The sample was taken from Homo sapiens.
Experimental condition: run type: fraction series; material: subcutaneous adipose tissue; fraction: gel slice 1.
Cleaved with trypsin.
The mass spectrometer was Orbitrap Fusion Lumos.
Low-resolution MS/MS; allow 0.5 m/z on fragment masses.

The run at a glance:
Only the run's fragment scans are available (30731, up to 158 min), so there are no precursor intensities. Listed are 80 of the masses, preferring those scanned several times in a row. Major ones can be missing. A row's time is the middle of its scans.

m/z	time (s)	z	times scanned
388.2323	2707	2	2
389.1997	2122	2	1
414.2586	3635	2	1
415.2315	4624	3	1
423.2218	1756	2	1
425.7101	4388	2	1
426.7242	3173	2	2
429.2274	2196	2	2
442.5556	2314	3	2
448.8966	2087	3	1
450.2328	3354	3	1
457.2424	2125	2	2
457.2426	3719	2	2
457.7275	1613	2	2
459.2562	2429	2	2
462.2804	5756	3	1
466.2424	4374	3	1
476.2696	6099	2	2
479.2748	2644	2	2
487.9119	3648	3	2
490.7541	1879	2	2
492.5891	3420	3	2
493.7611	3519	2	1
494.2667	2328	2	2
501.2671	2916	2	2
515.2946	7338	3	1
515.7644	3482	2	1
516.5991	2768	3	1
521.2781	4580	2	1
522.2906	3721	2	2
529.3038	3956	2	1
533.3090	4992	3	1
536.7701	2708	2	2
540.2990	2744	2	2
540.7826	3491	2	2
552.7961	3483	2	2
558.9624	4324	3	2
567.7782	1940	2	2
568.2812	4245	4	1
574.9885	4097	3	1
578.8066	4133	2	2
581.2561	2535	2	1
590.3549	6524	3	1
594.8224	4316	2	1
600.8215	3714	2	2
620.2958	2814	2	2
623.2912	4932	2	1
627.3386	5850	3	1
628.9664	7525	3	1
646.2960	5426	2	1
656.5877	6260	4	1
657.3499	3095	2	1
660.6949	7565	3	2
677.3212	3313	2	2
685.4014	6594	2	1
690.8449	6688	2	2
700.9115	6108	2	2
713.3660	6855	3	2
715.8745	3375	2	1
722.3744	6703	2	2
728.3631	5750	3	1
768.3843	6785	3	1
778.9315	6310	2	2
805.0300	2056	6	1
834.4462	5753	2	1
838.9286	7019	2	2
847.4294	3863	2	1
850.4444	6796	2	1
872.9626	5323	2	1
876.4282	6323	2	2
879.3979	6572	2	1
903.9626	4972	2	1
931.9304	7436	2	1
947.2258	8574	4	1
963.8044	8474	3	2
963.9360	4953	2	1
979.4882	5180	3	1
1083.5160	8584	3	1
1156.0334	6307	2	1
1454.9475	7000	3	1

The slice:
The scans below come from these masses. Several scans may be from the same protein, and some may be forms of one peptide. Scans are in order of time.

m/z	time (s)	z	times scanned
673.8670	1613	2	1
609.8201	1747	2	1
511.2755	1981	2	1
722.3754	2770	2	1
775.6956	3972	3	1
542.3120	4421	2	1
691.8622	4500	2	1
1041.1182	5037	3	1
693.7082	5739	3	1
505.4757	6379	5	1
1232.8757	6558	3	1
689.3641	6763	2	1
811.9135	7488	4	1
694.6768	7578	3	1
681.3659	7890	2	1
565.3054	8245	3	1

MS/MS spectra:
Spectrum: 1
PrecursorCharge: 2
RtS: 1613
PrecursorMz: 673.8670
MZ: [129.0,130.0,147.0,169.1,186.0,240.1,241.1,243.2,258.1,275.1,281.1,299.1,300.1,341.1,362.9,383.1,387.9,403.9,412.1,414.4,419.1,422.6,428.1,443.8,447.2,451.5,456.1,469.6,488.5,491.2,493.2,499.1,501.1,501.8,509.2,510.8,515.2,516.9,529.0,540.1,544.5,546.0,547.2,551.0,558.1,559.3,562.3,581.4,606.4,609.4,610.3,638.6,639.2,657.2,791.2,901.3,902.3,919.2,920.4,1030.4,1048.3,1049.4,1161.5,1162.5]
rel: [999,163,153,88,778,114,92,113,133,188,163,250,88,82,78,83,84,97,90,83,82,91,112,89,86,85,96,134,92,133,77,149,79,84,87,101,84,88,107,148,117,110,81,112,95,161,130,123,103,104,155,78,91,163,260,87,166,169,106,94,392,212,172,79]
Peak assignments: y1 +K = 147.0 | y2 +K = 275.1 | y4 +SE = 491.2 | y5 +A = 562.3 | y7 +TQ = 791.2 | y8 +Q = 919.2 | y9 +E = 1048.3 | y10 +I = 1161.5 | y10 2+ = 581.4 | b2 +GK = 186.0 | b3 +I = 299.1 | b4 +E = 428.1 | b6 +QT = 657.2 | y1-H2O = 129.0 | y2-NH3 = 258.1 | y9-H2O = 1030.4 | b2-NH3 = 169.1 | b3-H2O = 281.1 | b6-H2O = 639.2 | y8 M+1 = 920.4 | y9 M+1 = 1049.4 | y10 M+1 = 1162.5
Peptide: GKIEQTQASEKK
Assignment confidence: 99%
From: Laminin subunit alpha-4 (LAMA4, Q16363)

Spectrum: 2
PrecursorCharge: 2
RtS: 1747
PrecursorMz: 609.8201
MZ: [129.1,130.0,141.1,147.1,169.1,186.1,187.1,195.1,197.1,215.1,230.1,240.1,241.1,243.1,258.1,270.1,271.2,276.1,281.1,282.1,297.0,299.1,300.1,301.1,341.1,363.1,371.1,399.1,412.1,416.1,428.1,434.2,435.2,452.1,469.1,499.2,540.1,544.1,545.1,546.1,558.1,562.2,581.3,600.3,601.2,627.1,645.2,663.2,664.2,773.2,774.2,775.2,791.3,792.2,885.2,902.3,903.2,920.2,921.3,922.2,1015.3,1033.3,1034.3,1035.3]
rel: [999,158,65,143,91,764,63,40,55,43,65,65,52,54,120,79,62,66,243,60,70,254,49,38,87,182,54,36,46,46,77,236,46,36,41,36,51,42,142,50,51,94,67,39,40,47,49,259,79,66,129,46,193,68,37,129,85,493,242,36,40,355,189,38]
Against scan 1, this peptide measures about 128.09 Da lighter. Shared peaks include that scan's b2, b3, b4 and y1. Shifted by that mass: scan 1's y4 to 363.1 (y3 here), y5 to 434.2 (y4 here), y7 to 663.2 (y6 here), y8 to 791.3 (y7 here), y9 to 920.2 (y8 here).
Peak assignments: y1 +K = 147.1 | y2 +E = 276.1 | y3 +S = 363.1 | y4 +A = 434.2 | y5 +Q = 562.2 | y6 +T = 663.2 | y7 +Q = 791.3 | y8 +E = 920.2 | y9 +I = 1033.3 | y10 2+ +K = 581.3 | b2 +GK = 186.1 | b3 +I = 299.1 | b4 +E = 428.1 | y1-H2O = 129.1 | y2-H2O = 258.1 | y4-H2O = 416.1 | y5-H2O = 544.1 | y5-NH3 = 545.1 | y6-H2O = 645.2 | y7-H2O = 773.2 | y7-NH3 = 774.2 | y8-H2O = 902.3 | y9-H2O = 1015.3 | b2-NH3 = 169.1 | b3-H2O = 281.1 | y4 M+1 = 435.2 | y5-NH3 M+1 = 546.1 | y6 M+1 = 664.2 | y7-NH3 M+1 = 775.2 | y7 M+1 = 792.2 | y8-H2O M+1 = 903.2 | y8 M+1 = 921.3 | y9 M+1 = 1034.3
Peptide: GKIEQTQASEK
Assignment confidence: 99%
From: Laminin subunit alpha-4 (LAMA4, Q16363)

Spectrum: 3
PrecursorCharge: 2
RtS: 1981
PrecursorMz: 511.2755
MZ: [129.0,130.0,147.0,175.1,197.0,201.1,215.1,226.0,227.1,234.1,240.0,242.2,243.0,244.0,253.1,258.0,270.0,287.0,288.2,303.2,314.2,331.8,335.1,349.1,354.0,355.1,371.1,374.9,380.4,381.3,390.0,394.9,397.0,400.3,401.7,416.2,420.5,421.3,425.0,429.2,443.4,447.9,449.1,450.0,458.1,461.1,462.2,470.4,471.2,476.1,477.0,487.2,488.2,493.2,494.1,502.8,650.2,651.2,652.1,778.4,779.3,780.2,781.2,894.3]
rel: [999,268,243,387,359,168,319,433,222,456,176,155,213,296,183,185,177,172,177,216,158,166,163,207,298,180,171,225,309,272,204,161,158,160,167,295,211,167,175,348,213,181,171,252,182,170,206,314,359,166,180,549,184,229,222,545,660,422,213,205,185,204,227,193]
Peak assignments: y1 +K = 147.0 | y2 +R = 303.2 | y3 +L = 416.2 | y4 +A = 487.2 | y5 +Y = 650.2 | y6 +Q = 778.4 | b2 +EN = 244.0 | y1-H2O = 129.0 | b2-H2O = 226.0 | b3-H2O = 354.0 | y4 M+1 = 488.2
Peptide: ENQYALRK
Assignment confidence: 99%
From: Laminin subunit alpha-4 (LAMA4, Q16363)

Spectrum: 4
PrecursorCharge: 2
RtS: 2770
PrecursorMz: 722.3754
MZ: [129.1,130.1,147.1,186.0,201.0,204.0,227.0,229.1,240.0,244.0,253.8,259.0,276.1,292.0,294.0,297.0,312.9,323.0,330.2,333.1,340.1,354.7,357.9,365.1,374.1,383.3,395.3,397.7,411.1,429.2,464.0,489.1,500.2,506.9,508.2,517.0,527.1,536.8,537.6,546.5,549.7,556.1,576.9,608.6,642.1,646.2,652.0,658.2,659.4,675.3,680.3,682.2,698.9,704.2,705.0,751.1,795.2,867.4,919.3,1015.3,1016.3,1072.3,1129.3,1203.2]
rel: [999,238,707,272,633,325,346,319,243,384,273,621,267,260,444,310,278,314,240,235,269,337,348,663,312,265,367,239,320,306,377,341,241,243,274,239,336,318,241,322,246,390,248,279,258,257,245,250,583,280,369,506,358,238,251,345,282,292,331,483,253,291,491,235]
Peak assignments: y1 +K = 147.1 | y3 +VK = 374.1 | y4 +D = 489.1 | y6 +SV = 675.3 | y10 = 1015.3 | y11 +G = 1072.3 | y11 2+ = 536.8 | y12 +G = 1129.3 | b5 = 429.2 | b3-H2O = 297.0 | b8-H2O = 652.0 | a8 = 642.1 | y10 2+ or b6-H2O = 508.2 | y6-NH3 or y14 2+ = 658.2 | y10 M+1 = 1016.3
Peptide: EGQGGPGSVSVDVKK
Assignment confidence: 99%
From: Synemin (SYNM, O15061)

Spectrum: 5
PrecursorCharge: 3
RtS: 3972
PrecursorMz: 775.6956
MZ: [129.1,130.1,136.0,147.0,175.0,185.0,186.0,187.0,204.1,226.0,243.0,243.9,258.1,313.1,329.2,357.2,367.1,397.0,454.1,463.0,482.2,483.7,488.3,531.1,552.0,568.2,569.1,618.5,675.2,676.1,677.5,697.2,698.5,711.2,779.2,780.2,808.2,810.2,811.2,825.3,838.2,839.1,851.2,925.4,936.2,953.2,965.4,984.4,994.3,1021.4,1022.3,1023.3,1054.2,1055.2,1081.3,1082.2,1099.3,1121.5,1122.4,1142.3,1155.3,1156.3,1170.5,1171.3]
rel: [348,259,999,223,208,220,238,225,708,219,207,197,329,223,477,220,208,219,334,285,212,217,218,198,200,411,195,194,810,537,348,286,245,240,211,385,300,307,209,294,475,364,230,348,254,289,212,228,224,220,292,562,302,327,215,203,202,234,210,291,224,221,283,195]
Peak assignments: y1 +K = 147.0 | y2 +G = 204.1 | y3 +Y = 367.1 | y4 +S = 454.1 | y5 +N = 568.2 | y6 +E = 697.2 | y7 +Q = 825.3 | y8 +Q = 953.2 | y9 +T = 1054.2 | y10 +T = 1155.3 | b5 = 531.1 | b7 +SG = 675.2 | b8 +Y = 838.2 | b9 +S = 925.4 | b9 2+ = 463.0 | b11 +SS = 1099.3 | b12 +A = 1170.5 | b10-H2O = 994.3 | a10 = 984.4 | a1 or y1-H2O = 129.1 | a2 or y2-H2O = 186.0 | b18 2+ or y8-NH3 = 936.2 | Y immonium = 136.0 | y5 M+1 = 569.1
Peptide: RGFLGSGYSSSATTQQENSYGK
Assignment confidence: 99%
From: Synemin (SYNM, O15061)

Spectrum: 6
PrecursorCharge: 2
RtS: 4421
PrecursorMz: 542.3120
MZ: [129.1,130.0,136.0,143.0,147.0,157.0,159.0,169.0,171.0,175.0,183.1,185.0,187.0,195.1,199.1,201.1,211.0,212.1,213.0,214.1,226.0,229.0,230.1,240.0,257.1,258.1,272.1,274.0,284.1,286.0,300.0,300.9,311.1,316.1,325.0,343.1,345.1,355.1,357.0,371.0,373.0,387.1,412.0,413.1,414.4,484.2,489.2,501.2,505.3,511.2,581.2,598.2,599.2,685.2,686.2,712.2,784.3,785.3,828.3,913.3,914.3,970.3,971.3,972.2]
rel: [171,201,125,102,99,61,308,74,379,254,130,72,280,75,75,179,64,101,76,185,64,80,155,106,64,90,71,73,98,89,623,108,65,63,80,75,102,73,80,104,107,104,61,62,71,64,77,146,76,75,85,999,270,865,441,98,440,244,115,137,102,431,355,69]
Peak assignments: y1 +K = 147.0 | y4 +SHL = 484.2 | y5 +D = 599.2 | y7 +GK = 784.3 | y9 +SV = 970.3 | b2 +LS = 201.1 | b4 +VG = 357.0 | y1-H2O = 129.1 | y1-NH3 = 130.0 | y5-H2O = 581.2 | y6-H2O 2+ = 355.1 | b2-H2O = 183.1 | a3 = 272.1 | b3 or y5 2+ = 300.0 | y7 M+1 = 785.3
Peptide: LSVGKDSHLK
Assignment confidence: 99%
From: Coiled-coil domain-containing protein 152 (CCDC152, Q4G0S7)

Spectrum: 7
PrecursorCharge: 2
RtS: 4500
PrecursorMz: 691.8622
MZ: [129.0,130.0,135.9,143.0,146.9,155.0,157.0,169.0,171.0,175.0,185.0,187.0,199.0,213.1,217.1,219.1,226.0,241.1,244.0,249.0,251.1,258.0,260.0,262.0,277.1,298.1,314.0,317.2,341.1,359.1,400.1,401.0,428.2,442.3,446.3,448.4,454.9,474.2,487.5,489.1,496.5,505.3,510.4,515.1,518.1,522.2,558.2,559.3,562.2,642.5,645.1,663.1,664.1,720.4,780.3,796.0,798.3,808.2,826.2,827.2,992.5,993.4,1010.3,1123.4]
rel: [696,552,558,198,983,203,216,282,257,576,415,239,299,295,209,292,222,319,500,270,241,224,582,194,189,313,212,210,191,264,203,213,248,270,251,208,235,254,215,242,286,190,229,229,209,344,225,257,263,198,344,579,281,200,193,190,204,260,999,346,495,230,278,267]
Peak assignments: y1 +K = 146.9 | y3 +GL = 317.2 | y4 +E = 446.3 | y9 = 992.5 | b2 +GA = 129.0 | b11 = 1123.4 | y4-H2O = 428.2 | b3 or y2 = 260.0 | y10 2+ or b11 2+ = 562.2 | y9 M+1 = 993.4
Peptide: GAMMSIAFKEGLK
Assignment confidence: 99%
From: Replication factor C subunit 1 (RFC1, P35251)

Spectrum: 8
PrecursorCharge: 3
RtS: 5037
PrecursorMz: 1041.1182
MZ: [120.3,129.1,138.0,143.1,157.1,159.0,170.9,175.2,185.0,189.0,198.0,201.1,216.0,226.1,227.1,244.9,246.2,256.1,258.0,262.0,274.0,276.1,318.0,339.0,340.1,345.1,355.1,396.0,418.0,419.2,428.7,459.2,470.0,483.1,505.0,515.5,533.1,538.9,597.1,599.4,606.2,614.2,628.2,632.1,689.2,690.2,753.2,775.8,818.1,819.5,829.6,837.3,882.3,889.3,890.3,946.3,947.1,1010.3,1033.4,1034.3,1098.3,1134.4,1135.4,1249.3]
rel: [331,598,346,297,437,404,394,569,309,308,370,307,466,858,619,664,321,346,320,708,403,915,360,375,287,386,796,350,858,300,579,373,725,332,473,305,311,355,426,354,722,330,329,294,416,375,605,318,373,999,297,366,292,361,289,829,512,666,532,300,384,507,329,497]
Peak assignments: y2 +SR = 262.0 | y4 +GV = 418.0 | y5 +S = 505.0 | y6 +T = 606.2 | y7 +M(+15.99) = 753.2 | y8 +E = 882.3 | y10 +GA = 1010.3 | b2 +ST = 189.0 | b2-H2O = 170.9 | b3-H2O = 318.0 | b5-H2O = 533.1 | b6-H2O = 632.1 | y4 M+1 = 419.2
Peptide: STFQSVVSESPQEDSAEDTSGAEM(+15.99)TSGVSR
Assignment confidence: 90%
From: Synemin (SYNM, O15061)

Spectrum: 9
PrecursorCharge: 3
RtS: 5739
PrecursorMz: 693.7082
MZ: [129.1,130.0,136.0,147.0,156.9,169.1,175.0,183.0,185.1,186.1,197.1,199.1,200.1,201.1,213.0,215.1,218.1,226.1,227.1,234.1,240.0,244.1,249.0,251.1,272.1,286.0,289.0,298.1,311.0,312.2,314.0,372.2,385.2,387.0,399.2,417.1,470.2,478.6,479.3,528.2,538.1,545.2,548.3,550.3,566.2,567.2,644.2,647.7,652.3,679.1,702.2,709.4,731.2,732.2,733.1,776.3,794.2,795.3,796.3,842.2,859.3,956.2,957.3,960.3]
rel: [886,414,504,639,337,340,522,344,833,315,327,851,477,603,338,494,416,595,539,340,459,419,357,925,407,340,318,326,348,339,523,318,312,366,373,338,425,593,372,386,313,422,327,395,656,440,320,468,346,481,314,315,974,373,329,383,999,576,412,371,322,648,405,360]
Peak assignments: y1 +K = 147.0 | y2 +A = 218.1 | y3 +A = 289.0 | y4 +Q = 417.1 | y5 +Q = 545.2 | y6 +V = 644.2 | y7 +S = 731.2 | y8 +Q = 859.3 | y9 +P = 956.2 | y9 2+ = 478.6 | b2 +LH = 251.1 | b5 +TTL = 566.2 | b6 +L = 679.1 | b7 +D = 794.2 | y7 M+1 = 732.2 | b7 M+1 = 795.3 | y9 M+1 = 957.3
Peptide: LHTTLLDITDPQSVQQAAK
Assignment confidence: 99%
From: Retinol dehydrogenase 5 (RDH5, Q92781)

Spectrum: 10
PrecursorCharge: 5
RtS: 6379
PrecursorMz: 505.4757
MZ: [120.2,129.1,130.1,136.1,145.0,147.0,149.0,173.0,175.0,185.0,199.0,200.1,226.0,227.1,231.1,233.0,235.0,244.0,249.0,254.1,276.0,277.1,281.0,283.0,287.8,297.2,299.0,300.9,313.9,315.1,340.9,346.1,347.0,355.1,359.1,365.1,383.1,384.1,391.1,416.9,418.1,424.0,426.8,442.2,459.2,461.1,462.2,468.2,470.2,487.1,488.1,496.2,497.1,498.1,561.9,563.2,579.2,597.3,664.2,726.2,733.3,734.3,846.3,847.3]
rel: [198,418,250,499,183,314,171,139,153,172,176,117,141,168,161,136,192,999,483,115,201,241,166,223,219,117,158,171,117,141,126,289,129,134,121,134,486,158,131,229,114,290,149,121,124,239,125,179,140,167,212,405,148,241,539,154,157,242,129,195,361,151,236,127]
Peak assignments: y1 +K = 147.0 | y3 +AK = 346.1 | y4 +N(+0.98) = 461.1 | y4 2+ = 231.1 | y7 +GSK = 733.3 | y8 +L = 846.3 | y10 2+ +LY = 561.9 | b2 +RP = 254.1 | b3 +E = 383.1 | b4 +L = 496.2 | b4 2+ = 249.0 | b5 +T = 597.3 | b6 +E = 726.2 | b5-H2O = 579.2 | a1 = 129.1 | a2 = 226.0 | a3 = 355.1 | a4 = 468.2 | Y immonium = 136.1 | b3 M+1 = 384.1 | b4 M+1 = 497.1 | y7 M+1 = 734.3 | y8 M+1 = 847.3
Peptide: RPELTETADQFILYLGSKN(+0.98)AKK
Assignment confidence: 95%
From: Laminin subunit alpha-4 (LAMA4, Q16363)

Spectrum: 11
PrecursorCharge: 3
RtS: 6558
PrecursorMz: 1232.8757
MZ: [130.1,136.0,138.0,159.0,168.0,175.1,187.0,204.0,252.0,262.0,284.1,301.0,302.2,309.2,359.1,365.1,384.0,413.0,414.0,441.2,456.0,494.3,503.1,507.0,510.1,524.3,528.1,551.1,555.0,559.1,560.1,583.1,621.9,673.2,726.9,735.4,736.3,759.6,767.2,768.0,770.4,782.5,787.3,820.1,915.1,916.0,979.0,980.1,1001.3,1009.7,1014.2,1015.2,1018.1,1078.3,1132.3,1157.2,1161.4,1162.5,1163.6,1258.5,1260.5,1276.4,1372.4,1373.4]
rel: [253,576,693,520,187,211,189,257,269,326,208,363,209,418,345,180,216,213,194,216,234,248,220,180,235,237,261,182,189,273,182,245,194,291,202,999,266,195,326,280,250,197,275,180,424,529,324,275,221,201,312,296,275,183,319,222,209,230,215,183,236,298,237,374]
Peak assignments: nothing assigned
Peptide: unidentified

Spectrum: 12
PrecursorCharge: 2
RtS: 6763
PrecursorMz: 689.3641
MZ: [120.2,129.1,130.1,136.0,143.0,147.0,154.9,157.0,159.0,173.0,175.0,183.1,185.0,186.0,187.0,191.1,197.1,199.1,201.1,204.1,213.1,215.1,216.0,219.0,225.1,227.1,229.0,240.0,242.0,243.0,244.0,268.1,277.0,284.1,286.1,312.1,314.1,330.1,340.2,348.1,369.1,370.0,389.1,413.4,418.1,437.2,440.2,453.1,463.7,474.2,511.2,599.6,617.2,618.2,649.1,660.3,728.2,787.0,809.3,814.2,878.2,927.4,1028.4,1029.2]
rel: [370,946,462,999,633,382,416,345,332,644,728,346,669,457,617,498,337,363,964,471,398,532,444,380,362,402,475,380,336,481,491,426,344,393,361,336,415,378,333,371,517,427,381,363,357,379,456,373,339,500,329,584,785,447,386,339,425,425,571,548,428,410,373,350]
Peak assignments: y1 +R = 175.0 | y3 +WL = 474.2 | y5 +AD = 660.3 | y7 +AM(+15.99) = 878.2 | b2 +AT = 173.0 | b3 +L = 286.1 | b3-H2O = 268.1 | W immonium = 159.0
Peptide: ATLTLAM(+15.99)ADWLR
Assignment confidence: 90%
From: Synemin (SYNM, O15061)

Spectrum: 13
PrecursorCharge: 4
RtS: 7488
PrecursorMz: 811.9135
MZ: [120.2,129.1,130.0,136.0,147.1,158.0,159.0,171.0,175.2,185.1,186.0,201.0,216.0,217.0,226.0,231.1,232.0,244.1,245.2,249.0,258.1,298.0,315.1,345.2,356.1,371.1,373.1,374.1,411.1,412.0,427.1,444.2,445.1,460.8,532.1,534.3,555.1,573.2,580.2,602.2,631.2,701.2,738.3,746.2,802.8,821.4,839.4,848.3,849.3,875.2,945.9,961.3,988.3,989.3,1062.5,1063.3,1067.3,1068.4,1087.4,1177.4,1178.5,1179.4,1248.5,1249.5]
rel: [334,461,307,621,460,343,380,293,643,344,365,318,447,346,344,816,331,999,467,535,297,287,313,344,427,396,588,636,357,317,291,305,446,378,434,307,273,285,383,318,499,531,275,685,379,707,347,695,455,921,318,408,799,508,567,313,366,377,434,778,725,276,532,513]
Peak assignments: y4 = 445.1 | y5 +S = 532.1 | y6 +V = 631.2 | y7 +D = 746.2 | y8 +E = 875.2 | y9 +L = 988.3 | y10 +V = 1087.4 | b6 = 580.2 | b8 +SA = 738.3 | b9 +T = 839.4 | y4-H2O = 427.1 | a2 = 171.0 | y9 M+1 = 989.3
Peptide: TPQGPVSATVEVSSPTGFAQSQVLEDVSQAAR isolated at M+1
Assignment confidence: 90%
From: Synemin (SYNM, O15061)

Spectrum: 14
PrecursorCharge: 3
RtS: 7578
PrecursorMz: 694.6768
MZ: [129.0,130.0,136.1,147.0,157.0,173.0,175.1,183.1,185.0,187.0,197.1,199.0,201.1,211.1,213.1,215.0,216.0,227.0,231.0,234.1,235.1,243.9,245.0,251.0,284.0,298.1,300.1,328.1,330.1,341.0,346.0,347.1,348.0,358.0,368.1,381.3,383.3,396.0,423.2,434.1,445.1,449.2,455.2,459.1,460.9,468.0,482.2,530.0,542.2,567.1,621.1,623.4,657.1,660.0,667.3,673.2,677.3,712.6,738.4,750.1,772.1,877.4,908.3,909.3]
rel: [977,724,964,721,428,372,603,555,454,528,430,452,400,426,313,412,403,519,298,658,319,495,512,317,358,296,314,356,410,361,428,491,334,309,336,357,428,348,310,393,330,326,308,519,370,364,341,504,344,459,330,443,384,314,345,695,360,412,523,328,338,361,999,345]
Peak assignments: y1 +K = 147.0 | y2 +S = 234.1 | y3 +L = 347.1 | y4 2+ +L = 231.0 | y5 +Y = 623.4 | y6 +D = 738.4 | y8 +GL = 908.3 | b2 +LT = 215.0 | b4 +ED = 459.1 | b6 +VD = 673.2 | y1-H2O = 129.0 | y8-NH3 3+ = 298.1 | a2 = 187.0 | Y immonium = 136.1 | y8 M+1 = 909.3
Peptide: LTEDVDVSDEAGLDYLLSK
Assignment confidence: 99%
From: Synemin (SYNM, O15061)

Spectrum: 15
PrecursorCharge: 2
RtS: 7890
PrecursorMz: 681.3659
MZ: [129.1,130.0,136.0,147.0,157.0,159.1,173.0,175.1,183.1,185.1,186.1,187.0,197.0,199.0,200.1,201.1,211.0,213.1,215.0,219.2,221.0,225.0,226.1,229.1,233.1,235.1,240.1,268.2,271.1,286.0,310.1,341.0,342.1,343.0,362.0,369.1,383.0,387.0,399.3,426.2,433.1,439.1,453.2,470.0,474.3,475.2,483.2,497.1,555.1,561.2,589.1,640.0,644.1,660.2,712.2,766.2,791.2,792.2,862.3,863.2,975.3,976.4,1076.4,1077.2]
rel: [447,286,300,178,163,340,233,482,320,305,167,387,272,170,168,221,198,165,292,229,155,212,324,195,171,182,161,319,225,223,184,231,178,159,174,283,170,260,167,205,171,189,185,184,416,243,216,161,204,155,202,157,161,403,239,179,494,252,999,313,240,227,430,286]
Against scan 12, the neutral mass is about 16.00 Da lighter. Recurring here: scan 12's b2, b3, y1, y3 and y5. Shifted by that mass: scan 12's y7 to 862.3.
Peak assignments: y1 +R = 175.1 | y3 +WL = 474.3 | y4 +D = 589.1 | y5 +A = 660.2 | y6 +M = 791.2 | y7 +A = 862.3 | y8 +L = 975.3 | y9 +T = 1076.4 | b2 +AT = 173.0 | b3 +L = 286.0 | b4 +T = 387.0 | y1-H2O = 157.0 | b4-H2O = 369.1 | W immonium = 159.1 | y6 M+1 = 792.2 | y7 M+1 = 863.2
Peptide: ATLTLAMADWLR
Assignment confidence: 99%
From: Synemin (SYNM, O15061)

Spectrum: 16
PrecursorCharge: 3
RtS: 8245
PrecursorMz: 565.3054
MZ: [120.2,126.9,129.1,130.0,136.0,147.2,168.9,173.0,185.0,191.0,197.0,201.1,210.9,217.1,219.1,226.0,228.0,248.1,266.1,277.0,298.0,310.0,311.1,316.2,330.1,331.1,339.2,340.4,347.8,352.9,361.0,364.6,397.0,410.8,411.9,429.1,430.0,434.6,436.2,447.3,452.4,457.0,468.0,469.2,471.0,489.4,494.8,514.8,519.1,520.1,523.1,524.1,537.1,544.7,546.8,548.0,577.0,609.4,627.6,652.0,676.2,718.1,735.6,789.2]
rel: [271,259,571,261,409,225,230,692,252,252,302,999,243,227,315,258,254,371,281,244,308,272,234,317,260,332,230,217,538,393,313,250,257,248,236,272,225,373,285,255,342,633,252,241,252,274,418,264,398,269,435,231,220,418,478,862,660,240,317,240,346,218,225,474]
Peak assignments: nothing assigned
Peptide: unknown

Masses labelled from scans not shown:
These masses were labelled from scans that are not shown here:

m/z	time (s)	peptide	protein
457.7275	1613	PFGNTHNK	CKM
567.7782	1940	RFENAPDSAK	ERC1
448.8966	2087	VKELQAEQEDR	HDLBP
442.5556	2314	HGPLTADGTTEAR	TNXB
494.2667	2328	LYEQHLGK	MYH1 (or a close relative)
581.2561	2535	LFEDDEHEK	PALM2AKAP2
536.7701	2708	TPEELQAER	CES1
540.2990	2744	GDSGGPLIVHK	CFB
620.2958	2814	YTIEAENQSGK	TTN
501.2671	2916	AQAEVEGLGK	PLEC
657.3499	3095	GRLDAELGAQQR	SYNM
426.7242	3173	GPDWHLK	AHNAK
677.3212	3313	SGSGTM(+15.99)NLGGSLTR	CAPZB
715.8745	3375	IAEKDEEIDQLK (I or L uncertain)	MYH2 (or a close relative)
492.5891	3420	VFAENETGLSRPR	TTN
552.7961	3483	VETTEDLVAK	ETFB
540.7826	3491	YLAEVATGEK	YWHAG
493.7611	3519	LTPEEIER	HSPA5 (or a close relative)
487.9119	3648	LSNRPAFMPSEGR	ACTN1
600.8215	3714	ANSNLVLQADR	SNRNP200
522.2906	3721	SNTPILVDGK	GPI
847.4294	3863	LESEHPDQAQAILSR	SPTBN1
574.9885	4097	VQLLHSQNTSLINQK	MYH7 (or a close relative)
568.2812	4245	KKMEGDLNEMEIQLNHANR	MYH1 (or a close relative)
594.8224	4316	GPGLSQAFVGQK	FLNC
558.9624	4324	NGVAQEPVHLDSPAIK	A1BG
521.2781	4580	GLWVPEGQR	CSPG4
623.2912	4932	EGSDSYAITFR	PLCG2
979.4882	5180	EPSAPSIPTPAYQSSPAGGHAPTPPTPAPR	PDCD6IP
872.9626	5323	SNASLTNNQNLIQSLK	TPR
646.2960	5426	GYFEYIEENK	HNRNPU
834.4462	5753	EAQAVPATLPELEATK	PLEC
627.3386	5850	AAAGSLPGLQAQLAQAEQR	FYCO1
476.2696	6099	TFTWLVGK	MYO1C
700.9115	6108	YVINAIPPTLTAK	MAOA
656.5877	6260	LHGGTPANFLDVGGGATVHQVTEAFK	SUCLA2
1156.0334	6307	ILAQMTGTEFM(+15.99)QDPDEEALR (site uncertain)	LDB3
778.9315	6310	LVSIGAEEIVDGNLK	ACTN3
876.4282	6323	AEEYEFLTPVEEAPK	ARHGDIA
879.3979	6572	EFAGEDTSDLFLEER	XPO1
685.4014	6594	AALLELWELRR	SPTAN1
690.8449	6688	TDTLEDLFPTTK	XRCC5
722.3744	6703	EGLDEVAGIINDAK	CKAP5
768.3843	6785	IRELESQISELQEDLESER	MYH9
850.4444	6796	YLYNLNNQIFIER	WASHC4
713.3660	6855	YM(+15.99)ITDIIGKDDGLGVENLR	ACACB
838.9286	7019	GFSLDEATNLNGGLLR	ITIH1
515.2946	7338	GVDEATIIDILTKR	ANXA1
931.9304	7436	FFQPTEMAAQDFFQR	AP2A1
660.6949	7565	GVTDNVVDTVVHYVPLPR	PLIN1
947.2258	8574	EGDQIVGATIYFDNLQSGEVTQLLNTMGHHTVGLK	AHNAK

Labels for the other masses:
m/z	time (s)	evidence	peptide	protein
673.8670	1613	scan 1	GKIEQTQASEKK	LAMA4
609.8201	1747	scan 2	GKIEQTQASEK	LAMA4
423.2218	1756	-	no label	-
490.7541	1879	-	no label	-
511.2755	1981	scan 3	ENQYALRK	LAMA4
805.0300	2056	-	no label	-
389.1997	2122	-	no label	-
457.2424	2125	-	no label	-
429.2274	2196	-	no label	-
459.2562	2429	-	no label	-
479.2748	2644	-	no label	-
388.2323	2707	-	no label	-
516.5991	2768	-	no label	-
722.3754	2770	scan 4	EGQGGPGSVSVDVKK	SYNM
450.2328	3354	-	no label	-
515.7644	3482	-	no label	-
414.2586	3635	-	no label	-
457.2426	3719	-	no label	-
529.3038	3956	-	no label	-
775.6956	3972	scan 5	RGFLGSGYSSSATTQQENSYGK	SYNM
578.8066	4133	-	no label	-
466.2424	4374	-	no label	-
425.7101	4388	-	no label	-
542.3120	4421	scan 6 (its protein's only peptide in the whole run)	LSVGKDSHLK	CCDC152 (rests on one peptide)
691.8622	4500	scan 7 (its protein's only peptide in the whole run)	GAMMSIAFKEGLK	RFC1 (rests on one peptide)
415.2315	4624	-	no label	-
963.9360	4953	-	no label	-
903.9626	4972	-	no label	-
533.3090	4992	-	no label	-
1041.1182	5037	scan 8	STFQSVVSESPQEDSAEDTSGAEM(+15.99)TSGVSR	SYNM
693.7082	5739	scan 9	LHTTLLDITDPQSVQQAAK	RDH5
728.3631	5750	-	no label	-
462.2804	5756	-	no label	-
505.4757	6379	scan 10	RPELTETADQFILYLGSKN(+0.98)AKK	LAMA4
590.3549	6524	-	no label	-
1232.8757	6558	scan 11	no label	-
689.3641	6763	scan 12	ATLTLAM(+15.99)ADWLR	SYNM
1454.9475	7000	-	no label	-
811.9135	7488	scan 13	TPQGPVSATVEVSSPTGFAQSQVLEDVSQAAR isolated at M+1	SYNM
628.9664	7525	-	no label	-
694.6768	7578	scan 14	LTEDVDVSDEAGLDYLLSK	SYNM
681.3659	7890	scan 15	ATLTLAMADWLR	SYNM
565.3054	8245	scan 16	no label	-
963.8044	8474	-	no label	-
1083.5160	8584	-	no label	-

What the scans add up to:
- Scans 1, 2, 3 and 10: 4 peptides of Laminin subunit alpha-4 (LAMA4, Q16363). These scans cover residues 329-336, 871-892 and 1341-1352 of its 1823 residues.
- Scans 4, 5, 8, 12, 13, 14 and 15: 6 peptides of Synemin (SYNM, O15061). These scans cover residues 281-292, 396-417, 692-710, 974-988, 1094-1125 and 1370-1399 of its 1565 residues.